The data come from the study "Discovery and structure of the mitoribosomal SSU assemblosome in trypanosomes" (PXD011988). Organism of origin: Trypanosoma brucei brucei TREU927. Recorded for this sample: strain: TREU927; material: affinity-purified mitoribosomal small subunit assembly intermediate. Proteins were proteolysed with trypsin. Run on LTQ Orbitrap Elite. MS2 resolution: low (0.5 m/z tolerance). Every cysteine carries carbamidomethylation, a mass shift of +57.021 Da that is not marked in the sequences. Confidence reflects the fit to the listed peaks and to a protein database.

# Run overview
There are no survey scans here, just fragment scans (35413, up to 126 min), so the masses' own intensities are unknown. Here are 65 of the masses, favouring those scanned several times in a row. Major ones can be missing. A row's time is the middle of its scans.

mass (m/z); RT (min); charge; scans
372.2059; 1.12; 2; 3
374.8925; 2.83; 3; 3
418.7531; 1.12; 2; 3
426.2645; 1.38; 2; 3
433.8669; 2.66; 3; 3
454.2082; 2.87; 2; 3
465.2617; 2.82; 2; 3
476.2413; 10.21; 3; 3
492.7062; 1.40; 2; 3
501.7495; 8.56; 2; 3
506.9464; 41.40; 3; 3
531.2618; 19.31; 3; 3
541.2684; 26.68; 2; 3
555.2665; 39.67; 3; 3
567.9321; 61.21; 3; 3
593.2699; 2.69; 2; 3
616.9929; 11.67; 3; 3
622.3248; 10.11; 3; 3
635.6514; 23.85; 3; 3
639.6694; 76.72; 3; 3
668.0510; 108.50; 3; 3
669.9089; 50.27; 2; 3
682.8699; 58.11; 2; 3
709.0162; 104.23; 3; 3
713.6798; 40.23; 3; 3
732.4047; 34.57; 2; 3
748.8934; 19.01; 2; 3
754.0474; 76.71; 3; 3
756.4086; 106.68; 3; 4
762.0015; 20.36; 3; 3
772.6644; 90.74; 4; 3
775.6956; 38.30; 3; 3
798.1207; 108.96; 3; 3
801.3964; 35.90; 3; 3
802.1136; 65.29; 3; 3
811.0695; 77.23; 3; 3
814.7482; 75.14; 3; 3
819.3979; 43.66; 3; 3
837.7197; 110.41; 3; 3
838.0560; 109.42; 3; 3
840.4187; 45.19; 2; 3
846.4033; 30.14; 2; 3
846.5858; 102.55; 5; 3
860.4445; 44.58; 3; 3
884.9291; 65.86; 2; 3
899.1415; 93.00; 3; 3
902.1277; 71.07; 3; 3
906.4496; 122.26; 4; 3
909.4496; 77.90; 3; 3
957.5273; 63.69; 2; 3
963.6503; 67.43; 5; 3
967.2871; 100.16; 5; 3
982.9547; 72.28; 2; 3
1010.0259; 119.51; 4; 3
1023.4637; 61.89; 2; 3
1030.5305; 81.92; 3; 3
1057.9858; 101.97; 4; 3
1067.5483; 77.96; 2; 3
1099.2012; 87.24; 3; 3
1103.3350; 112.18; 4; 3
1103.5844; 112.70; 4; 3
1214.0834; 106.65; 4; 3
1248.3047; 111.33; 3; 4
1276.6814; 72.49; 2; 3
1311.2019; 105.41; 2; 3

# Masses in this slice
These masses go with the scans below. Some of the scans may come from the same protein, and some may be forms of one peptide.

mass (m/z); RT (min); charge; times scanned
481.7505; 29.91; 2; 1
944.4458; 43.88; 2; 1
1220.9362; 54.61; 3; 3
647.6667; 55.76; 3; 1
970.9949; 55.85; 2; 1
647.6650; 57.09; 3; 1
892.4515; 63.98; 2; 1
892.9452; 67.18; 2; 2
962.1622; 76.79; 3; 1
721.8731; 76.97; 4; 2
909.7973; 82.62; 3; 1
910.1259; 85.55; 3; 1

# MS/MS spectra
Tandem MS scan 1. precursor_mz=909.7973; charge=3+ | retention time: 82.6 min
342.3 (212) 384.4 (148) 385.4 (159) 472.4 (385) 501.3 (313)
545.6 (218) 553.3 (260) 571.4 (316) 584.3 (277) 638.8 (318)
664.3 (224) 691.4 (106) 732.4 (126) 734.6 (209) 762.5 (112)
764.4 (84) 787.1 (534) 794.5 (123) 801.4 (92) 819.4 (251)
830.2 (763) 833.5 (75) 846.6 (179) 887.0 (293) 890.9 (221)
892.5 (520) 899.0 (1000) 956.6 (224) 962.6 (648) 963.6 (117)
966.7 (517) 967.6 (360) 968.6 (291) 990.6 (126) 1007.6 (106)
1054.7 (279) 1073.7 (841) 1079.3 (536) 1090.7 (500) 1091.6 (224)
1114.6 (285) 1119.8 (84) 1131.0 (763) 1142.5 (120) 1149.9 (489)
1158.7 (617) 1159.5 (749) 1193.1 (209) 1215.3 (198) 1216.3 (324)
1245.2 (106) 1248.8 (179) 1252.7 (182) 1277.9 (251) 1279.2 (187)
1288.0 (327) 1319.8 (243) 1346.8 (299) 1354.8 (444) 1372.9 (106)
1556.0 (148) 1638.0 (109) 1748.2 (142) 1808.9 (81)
ID: GPSGLGNNVNELIDAWKEFDVSPLR - 90%
Explained peaks: 384.4 = a5, 385.4 = y3, 472.4 = y4, 553.3 = y5-H2O, 571.4 = y5, 819.4 = b16++, 833.5 = y7, 890.9 = y24+++, 892.5 = b10-H2O, 962.6 = y8, 963.6 = y8 iso1, 966.7 = y16++, 1079.3 = b20++, 1090.7 = y9, 1091.6 = y9 iso1, 1119.8 = b21-H2O++, 1158.7 = y20++, 1215.3 = y21++, 1638.0 = b16

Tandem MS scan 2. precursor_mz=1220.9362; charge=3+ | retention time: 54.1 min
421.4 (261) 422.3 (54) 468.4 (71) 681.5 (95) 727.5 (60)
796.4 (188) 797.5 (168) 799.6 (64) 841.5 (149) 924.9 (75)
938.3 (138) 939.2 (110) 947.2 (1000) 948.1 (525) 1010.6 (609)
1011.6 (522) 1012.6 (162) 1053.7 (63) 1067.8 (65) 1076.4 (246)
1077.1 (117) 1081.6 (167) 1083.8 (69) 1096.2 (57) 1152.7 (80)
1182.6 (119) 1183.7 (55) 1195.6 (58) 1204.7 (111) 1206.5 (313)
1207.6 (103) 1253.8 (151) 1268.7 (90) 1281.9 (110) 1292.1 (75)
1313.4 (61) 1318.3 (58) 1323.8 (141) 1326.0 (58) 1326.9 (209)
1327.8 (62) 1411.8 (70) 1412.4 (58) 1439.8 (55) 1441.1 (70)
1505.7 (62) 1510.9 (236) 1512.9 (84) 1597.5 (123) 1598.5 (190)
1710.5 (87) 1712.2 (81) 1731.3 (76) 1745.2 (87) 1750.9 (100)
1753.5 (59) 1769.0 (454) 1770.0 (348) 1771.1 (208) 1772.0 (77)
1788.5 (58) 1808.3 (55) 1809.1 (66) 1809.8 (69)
ID: none found

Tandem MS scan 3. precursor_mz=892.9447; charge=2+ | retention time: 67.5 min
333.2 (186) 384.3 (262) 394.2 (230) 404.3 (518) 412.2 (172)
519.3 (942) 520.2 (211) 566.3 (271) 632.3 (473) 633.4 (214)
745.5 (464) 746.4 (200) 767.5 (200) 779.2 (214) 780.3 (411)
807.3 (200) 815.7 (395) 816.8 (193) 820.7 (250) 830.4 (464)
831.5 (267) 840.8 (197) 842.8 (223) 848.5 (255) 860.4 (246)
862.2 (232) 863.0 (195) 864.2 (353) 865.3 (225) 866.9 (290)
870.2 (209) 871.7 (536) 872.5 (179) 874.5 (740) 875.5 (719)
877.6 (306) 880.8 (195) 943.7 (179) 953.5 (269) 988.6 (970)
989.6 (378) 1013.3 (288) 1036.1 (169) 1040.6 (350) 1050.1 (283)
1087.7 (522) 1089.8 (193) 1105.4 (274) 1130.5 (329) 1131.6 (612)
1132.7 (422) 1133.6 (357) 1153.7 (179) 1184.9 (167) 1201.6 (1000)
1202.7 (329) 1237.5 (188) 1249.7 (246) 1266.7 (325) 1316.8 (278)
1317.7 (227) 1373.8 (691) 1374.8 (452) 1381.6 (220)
ID: GPSGLGN(+0.98)NVNELIDAWK - 65%; alternatively GPSGLGNN(+0.98)VNELIDAWK - 35%
Explained peaks, taking the likeliest candidate: 333.2 = y2, 384.3 = a5, 394.2 = b5-H2O, 404.3 = y3, 412.2 = b5, 519.3 = y4, 520.2 = y4 iso1, 566.3 = b7-H2O, 632.3 = y5, 633.4 = y5 iso1, 745.5 = y6, 746.4 = y6 iso1, 874.5 = y7, 988.6 = y8, 989.6 = y8 iso1, 1040.6 = b11, 1087.7 = y9, 1153.7 = b12, 1201.6 = y10, 1202.7 = y10 iso1, 1249.7 = b13-NH3, 1266.7 = b13, 1316.8 = y11, 1317.7 = y11 iso1, 1373.8 = y12, 1374.8 = y12 iso1, 1381.6 = b14

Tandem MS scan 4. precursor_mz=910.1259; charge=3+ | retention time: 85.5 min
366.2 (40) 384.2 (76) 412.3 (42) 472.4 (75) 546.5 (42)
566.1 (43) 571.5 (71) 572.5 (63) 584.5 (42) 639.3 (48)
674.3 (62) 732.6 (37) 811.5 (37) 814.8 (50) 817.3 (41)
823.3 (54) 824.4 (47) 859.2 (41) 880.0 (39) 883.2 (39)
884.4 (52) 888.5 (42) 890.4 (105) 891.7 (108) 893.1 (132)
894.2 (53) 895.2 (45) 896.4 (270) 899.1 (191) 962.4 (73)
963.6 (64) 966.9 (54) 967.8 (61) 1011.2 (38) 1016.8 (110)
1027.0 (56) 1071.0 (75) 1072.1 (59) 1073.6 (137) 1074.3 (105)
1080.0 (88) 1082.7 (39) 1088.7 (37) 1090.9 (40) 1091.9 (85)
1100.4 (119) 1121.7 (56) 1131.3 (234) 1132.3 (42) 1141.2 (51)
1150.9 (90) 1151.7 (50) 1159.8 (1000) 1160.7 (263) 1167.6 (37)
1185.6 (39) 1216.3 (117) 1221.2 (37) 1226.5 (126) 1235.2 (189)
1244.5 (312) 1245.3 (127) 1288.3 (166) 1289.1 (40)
Against scan 1, the neutral mass is about 0.99 Da heavier. Recurring here: scan 1's y4, y5, y8 and y16++.
ID: GPSGLGNNVN(+0.98)ELIDAWKEFDVSPLR - 65%; alternatively GPSGLGN(+0.98)NVNELIDAWKEFDVSPLR - 5%; alternatively GPSGLGNN(+0.98)VNELIDAWKEFDVSPLR - 5%
Explained peaks, taking the likeliest candidate: 412.3 = b5, 472.4 = y4, 571.5 = y5, 962.4 = y8, 966.9 = y16++, 1016.8 = y17++, 1073.6 = y18++ or y9-NH3, 1221.2 = b23++, 1235.2 = y22-H2O++, 1244.5 = y22++

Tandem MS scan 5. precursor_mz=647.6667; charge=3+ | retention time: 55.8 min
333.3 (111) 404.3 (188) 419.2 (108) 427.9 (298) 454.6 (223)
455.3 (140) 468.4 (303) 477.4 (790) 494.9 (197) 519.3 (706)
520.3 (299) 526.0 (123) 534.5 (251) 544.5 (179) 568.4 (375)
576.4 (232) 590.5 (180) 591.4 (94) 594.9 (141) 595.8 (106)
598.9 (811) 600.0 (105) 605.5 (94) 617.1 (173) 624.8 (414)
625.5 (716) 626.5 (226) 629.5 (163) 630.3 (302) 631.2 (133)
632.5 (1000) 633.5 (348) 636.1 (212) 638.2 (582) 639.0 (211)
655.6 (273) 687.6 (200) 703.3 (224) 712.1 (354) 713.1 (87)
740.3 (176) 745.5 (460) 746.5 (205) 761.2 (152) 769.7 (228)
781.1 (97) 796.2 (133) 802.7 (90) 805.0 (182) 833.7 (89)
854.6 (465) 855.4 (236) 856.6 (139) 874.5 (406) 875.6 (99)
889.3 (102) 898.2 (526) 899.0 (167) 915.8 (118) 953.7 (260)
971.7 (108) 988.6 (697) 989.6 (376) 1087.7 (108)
ID: RGPSGLGN(+0.98)NVNELIDAWK - 70%; alternatively RGPSGLGNN(+0.98)VNELIDAWK - 30%
Explained peaks, taking the likeliest candidate: 333.3 = y2, 404.3 = y3, 427.9 = b9++, 455.3 = b5, 477.4 = b10++, 494.9 = y8++, 519.3 = y4, 520.3 = y4 iso1, 534.5 = b11++, 544.5 = y9++, 568.4 = b6, 598.9 = b12++, 625.5 = b7, 626.5 = b7 iso1, 632.5 = y5, 633.5 = y5 iso1, 655.6 = b13++, 687.6 = y12++, 712.1 = b14++, 740.3 = b8, 745.5 = y6, 746.5 = y6 iso1, 769.7 = b15++, 805.0 = b16++, 854.6 = b9, 855.4 = b9 iso1, 874.5 = y7, 875.6 = y7 iso1, 898.2 = b17++, 953.7 = b10, 988.6 = y8, 989.6 = y8 iso1, 1087.7 = y9

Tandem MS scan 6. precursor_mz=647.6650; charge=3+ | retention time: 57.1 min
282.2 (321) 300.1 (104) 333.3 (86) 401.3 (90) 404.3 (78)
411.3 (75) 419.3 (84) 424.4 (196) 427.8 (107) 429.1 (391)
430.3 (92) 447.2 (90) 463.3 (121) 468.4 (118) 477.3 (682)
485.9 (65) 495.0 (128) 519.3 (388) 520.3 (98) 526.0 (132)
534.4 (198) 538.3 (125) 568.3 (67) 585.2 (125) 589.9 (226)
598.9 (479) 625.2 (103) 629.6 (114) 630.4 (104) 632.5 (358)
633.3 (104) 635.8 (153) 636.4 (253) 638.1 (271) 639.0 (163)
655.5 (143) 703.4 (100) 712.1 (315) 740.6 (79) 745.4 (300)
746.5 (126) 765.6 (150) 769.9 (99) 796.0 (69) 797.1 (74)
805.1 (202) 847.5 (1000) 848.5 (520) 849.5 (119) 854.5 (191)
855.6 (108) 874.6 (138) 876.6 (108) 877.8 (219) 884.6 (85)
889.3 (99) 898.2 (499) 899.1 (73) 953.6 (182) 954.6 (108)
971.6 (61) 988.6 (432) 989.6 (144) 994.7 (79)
ID: RGPSGLGN(+0.98)NVNELIDAWK - 75%; alternatively RGPSGLGNN(+0.98)VNELIDAWK - 25%
Explained peaks, taking the likeliest candidate: 333.3 = y2, 404.3 = y3, 427.8 = b9++, 468.4 = b10-H2O++, 477.3 = b10++, 495.0 = y8++, 519.3 = y4, 520.3 = y4 iso1, 534.4 = b11++, 568.3 = b6, 598.9 = b12++, 632.5 = y5, 633.3 = y5 iso1, 655.5 = b13++, 712.1 = b14++, 740.6 = b8, 745.4 = y6, 746.5 = y6 iso1, 796.0 = b16-H2O++, 805.1 = b16++, 854.5 = b9, 855.6 = b9 iso1, 874.6 = y7, 898.2 = b17++, 953.6 = b10, 954.6 = b10 iso1, 971.6 = y8-NH3, 988.6 = y8, 989.6 = y8 iso1

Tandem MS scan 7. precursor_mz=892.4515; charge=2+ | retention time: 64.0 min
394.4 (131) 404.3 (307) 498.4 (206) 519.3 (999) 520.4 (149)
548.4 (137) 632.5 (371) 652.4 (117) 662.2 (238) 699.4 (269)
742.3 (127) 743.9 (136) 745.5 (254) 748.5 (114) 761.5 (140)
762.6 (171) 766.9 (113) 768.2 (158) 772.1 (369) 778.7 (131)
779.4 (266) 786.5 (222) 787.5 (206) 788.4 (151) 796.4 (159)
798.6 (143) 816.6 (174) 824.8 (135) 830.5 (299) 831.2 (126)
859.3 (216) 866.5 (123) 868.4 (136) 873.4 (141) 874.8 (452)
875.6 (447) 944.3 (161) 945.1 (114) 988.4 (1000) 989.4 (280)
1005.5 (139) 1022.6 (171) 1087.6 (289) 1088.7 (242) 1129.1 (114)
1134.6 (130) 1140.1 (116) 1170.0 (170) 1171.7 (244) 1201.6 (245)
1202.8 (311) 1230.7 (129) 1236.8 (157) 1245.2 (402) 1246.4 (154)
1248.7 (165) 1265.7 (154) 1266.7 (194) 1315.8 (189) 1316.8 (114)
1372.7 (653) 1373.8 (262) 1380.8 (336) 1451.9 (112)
ID: GPSGLGNNVNELIDAWK - 99%
Explained peaks: 394.4 = b5-H2O, 404.3 = y3, 519.3 = y4, 520.4 = y4 iso1, 632.5 = y5, 745.5 = y6, 772.1 = y14++, 779.4 = b9-NH3, 796.4 = b9, 874.8 = y7, 988.4 = y8, 989.4 = y8 iso1, 1022.6 = b11-NH3, 1087.6 = y9, 1088.7 = y9 iso1, 1134.6 = b12-H2O, 1201.6 = y10, 1248.7 = b13-NH3, 1265.7 = b13, 1315.8 = y11, 1316.8 = y11 iso1, 1372.7 = y12, 1373.8 = y12 iso1, 1380.8 = b14, 1451.9 = b15

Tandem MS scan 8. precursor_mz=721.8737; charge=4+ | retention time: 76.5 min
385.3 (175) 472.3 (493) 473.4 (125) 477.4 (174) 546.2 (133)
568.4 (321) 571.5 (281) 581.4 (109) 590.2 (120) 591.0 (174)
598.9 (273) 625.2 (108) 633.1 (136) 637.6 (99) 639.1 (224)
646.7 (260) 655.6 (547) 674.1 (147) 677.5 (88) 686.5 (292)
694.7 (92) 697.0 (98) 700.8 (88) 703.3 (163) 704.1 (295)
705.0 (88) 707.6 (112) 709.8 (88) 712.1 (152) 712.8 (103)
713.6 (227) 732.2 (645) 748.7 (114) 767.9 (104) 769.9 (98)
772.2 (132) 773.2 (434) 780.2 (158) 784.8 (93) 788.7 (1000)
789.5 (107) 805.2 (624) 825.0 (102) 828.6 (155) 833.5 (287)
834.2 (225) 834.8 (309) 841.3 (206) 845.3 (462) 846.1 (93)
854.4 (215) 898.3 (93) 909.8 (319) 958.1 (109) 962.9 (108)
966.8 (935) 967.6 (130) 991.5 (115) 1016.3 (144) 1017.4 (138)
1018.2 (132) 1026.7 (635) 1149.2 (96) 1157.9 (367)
ID: RGPSGLGNN(+0.98)VNELIDAWKEFDVSPLR - 45%; alternatively RGPSGLGN(+0.98)NVNELIDAWKEFDVSPLR - 45%
Explained peaks, taking the likeliest candidate: 385.3 = y3, 472.3 = y4, 473.4 = y4 iso1, 477.4 = b10++, 568.4 = b6, 571.5 = y5, 598.9 = b12++, 655.6 = b13++, 686.5 = y6, 712.1 = b14++, 773.2 = y20+++, 788.7 = y13++, 805.2 = b16++ or b22+++, 833.5 = y7, 845.3 = y14++, 854.4 = b9, 909.8 = y15++, 966.8 = y16++, 1016.3 = y17++, 1026.7 = b19++, 1157.9 = b21++

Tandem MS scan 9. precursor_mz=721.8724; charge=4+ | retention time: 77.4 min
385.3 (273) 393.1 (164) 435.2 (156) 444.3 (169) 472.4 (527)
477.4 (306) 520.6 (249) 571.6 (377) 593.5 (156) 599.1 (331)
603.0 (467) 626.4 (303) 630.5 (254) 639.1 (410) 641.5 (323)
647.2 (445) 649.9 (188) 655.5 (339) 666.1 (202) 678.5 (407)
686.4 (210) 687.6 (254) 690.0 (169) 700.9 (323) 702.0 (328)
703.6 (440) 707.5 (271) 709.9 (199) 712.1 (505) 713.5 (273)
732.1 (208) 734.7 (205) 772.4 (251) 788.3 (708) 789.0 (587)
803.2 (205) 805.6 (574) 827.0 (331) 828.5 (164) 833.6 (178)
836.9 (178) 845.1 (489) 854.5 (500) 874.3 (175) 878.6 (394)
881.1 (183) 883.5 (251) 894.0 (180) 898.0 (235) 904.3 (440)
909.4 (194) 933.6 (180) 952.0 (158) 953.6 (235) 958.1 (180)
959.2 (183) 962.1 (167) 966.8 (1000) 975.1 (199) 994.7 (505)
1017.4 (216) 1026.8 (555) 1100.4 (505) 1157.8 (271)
ID: RGPSGLGNN(+0.98)VNELIDAWKEFDVSPLR - 45%; alternatively RGPSGLGN(+0.98)NVNELIDAWKEFDVSPLR - 35%
Explained peaks, taking the likeliest candidate: 385.3 = y3, 472.4 = y4, 477.4 = b10++, 571.6 = y5, 599.1 = b12++, 655.5 = b13++, 686.4 = y6, 712.1 = b14++, 732.1 = y12++, 788.3 = y13++, 833.6 = y7, 845.1 = y14++, 854.5 = b9, 898.0 = b17++, 909.4 = y15++, 953.6 = b10, 962.1 = b18++, 966.8 = y16++, 1026.8 = b19++, 1100.4 = b20++, 1157.8 = b21++

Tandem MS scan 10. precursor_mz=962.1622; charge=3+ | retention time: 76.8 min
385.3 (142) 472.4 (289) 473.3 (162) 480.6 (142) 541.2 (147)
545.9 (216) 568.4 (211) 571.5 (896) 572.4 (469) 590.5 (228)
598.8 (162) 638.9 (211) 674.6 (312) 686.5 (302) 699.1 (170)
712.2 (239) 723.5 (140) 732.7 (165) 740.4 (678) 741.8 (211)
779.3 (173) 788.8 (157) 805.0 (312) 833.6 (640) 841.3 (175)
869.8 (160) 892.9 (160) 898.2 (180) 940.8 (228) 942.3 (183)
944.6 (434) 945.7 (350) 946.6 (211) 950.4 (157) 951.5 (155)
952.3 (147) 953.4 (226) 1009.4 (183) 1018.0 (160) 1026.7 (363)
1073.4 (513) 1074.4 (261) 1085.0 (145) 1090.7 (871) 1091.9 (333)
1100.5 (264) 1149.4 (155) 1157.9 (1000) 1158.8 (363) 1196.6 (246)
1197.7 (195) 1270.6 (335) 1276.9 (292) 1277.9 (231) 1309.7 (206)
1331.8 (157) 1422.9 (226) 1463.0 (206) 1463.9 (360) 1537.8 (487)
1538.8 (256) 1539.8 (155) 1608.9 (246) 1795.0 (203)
Relative to scan 1, the neutral mass is about 157.09 Da heavier. Recurring here: scan 1's y3, y4, y5, y7 and y9. Moved by the same mass, divided by the ion's charge: scan 1's b16 to 1795.0 (b17 here), b16++ to 898.2 (b17++ here), b20++ to 1157.9 (b21++ here).
ID: RGPSGLGN(+0.98)NVNELIDAWKEFDVSPLR - 95%
Explained peaks: 385.3 = y3, 472.4 = y4, 545.9 = y9++, 568.4 = b6, 571.5 = y5, 598.8 = b12++, 638.9 = y10++ or y16-H2O+++, 674.6 = y11++, 686.5 = y6, 712.2 = b14++, 723.5 = b8-NH3, 740.4 = b8, 788.8 = y13++, 805.0 = b16++, 833.6 = y7, 898.2 = b17++, 1026.7 = b19++, 1073.4 = y18++, 1090.7 = y9, 1091.9 = y9 iso1, 1100.5 = b20++, 1157.9 = b21++, 1196.6 = b12, 1197.7 = b12 iso1, 1276.9 = y10, 1277.9 = y10 iso1, 1309.7 = b13, 1422.9 = b14, 1463.0 = y12, 1537.8 = b15, 1538.8 = b15 iso1, 1608.9 = b16, 1795.0 = b17

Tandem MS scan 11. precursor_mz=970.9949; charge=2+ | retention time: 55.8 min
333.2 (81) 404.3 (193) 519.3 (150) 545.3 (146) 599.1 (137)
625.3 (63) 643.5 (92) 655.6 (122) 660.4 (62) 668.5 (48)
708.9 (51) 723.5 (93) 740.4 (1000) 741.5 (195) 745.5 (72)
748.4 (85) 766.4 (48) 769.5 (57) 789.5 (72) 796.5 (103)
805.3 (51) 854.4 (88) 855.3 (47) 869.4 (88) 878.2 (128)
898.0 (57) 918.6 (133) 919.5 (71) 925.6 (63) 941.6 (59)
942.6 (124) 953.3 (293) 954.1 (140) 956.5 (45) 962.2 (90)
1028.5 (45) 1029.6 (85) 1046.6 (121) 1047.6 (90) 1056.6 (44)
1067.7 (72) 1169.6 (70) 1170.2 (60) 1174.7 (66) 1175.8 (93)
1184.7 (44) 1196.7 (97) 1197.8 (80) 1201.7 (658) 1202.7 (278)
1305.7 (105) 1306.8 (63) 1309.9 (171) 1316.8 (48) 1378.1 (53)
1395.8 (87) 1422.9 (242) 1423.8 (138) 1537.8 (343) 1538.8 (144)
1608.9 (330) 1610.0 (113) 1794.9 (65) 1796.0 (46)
Compared with scan 10, the neutral mass is about 943.49 Da lighter. Shared peaks include that scan's b12, b12++, b13, b14, b15, b16, b17 and b17++. Shifted by that mass: scan 10's y10 to 333.2 (y2 here), y12 to 519.3 (y4 here).
ID: RGPSGLGN(+0.98)NVNELIDAWK - 98%
Explained peaks: 333.2 = y2, 404.3 = y3, 519.3 = y4, 599.1 = b12++, 625.3 = b7, 655.6 = b13++, 723.5 = b8-NH3, 740.4 = b8, 741.5 = b8 iso1, 745.5 = y6, 769.5 = b15++, 854.4 = b9, 855.3 = b9 iso1, 898.0 = b17++, 925.6 = a10, 953.3 = b10, 954.1 = b10 iso1, 962.2 = precursor-H2O++, 1067.7 = b11, 1184.7 = y10-NH3, 1196.7 = b12, 1197.8 = b12 iso1, 1201.7 = y10, 1202.7 = y10 iso1, 1309.9 = b13, 1316.8 = y11, 1422.9 = b14, 1423.8 = b14 iso1, 1537.8 = b15, 1538.8 = b15 iso1, 1608.9 = b16, 1610.0 = b16 iso1, 1794.9 = b17, 1796.0 = b17 iso1

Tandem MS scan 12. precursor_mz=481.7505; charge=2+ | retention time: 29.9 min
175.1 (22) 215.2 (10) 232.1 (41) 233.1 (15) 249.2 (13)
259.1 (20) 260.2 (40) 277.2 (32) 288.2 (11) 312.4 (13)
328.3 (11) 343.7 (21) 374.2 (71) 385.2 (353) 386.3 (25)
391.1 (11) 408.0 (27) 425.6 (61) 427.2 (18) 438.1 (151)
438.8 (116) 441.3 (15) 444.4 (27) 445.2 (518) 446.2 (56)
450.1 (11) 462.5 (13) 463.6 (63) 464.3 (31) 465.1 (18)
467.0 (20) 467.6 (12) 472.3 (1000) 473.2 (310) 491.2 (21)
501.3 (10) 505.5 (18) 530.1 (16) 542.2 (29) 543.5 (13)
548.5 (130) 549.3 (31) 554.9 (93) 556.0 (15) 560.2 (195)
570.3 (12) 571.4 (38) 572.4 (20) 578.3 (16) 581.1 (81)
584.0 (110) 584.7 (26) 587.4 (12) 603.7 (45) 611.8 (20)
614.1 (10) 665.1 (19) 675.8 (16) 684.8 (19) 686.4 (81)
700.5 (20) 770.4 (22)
Compared with scan 1, the neutral mass is about 1764.88 Da lighter. Recurring here: that scan's y3, y4 and y5.
ID: EFDVSPLR - 99%
Explained peaks: 175.1 = y1, 277.2 = b2, 343.7 = y6++, 374.2 = b3-H2O, 385.2 = y3, 386.3 = y3 iso1, 472.3 = y4, 473.2 = y4 iso1, 491.2 = b4, 560.2 = b5-H2O, 571.4 = y5, 686.4 = y6, 770.4 = b7-H2O

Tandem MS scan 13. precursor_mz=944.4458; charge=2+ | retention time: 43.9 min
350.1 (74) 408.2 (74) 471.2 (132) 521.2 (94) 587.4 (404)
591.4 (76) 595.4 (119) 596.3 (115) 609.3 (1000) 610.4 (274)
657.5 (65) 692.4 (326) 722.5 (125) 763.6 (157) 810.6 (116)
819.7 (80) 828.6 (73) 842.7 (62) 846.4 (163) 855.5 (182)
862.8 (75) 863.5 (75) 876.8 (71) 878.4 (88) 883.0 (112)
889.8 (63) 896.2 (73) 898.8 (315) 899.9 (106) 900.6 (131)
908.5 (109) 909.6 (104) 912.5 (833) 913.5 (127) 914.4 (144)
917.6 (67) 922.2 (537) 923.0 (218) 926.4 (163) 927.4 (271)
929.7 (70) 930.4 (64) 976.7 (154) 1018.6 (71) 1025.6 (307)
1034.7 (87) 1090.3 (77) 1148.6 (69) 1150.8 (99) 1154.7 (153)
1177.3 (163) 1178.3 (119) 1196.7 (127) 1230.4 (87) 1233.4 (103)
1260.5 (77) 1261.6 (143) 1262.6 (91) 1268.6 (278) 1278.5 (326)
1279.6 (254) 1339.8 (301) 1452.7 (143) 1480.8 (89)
ID: SYGQIANEIGYGNLCTK - 99%
Explained peaks: 521.2 = y4 or a5, 692.4 = y6, 819.7 = y15++, 846.4 = b8-NH3, 855.5 = y7, 863.5 = b8, 912.5 = y8, 913.5 = y8 iso1, 976.7 = b9, 1025.6 = y9, 1154.7 = y10, 1196.7 = b11, 1268.6 = y11, 1339.8 = y12, 1452.7 = y13, 1480.8 = b14

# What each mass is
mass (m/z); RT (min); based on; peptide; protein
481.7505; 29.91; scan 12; EFDVSPLR; Uncharacterized protein (Q383R2)
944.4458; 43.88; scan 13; SYGQIANEIGYGNLCTK; Mitochondrial carrier protein, putative (Q38DX9)
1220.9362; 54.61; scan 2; not assigned; -
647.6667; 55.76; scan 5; RGPSGLGN(+0.98)NVNELIDAWK (site uncertain); Uncharacterized protein (Q383R2)
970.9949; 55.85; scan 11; RGPSGLGN(+0.98)NVNELIDAWK; Uncharacterized protein (Q383R2)
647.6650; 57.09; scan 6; RGPSGLGN(+0.98)NVNELIDAWK (site uncertain); Uncharacterized protein (Q383R2)
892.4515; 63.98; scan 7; GPSGLGNNVNELIDAWK; Uncharacterized protein (Q383R2)
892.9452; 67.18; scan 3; GPSGLGN(+0.98)NVNELIDAWK (site uncertain); Uncharacterized protein (Q383R2)
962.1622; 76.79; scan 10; RGPSGLGN(+0.98)NVNELIDAWKEFDVSPLR; Uncharacterized protein (Q383R2)
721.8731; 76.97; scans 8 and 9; RGPSGLGNN(+0.98)VNELIDAWKEFDVSPLR (site uncertain); Uncharacterized protein (Q383R2)
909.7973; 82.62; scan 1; GPSGLGNNVNELIDAWKEFDVSPLR; Uncharacterized protein (Q383R2)
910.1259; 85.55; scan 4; GPSGLGNNVN(+0.98)ELIDAWKEFDVSPLR (uncertain); Uncharacterized protein (Q383R2), if the peptide is right

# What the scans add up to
- Scans 1, 3, 5, 6, 7, 8, 9, 10, 11 and 12: 5 peptides of Uncharacterized protein (Tb11.01.1930, Q383R2). These scans cover residues 182-207 of its 213 residues. Scan 4 may belong here too.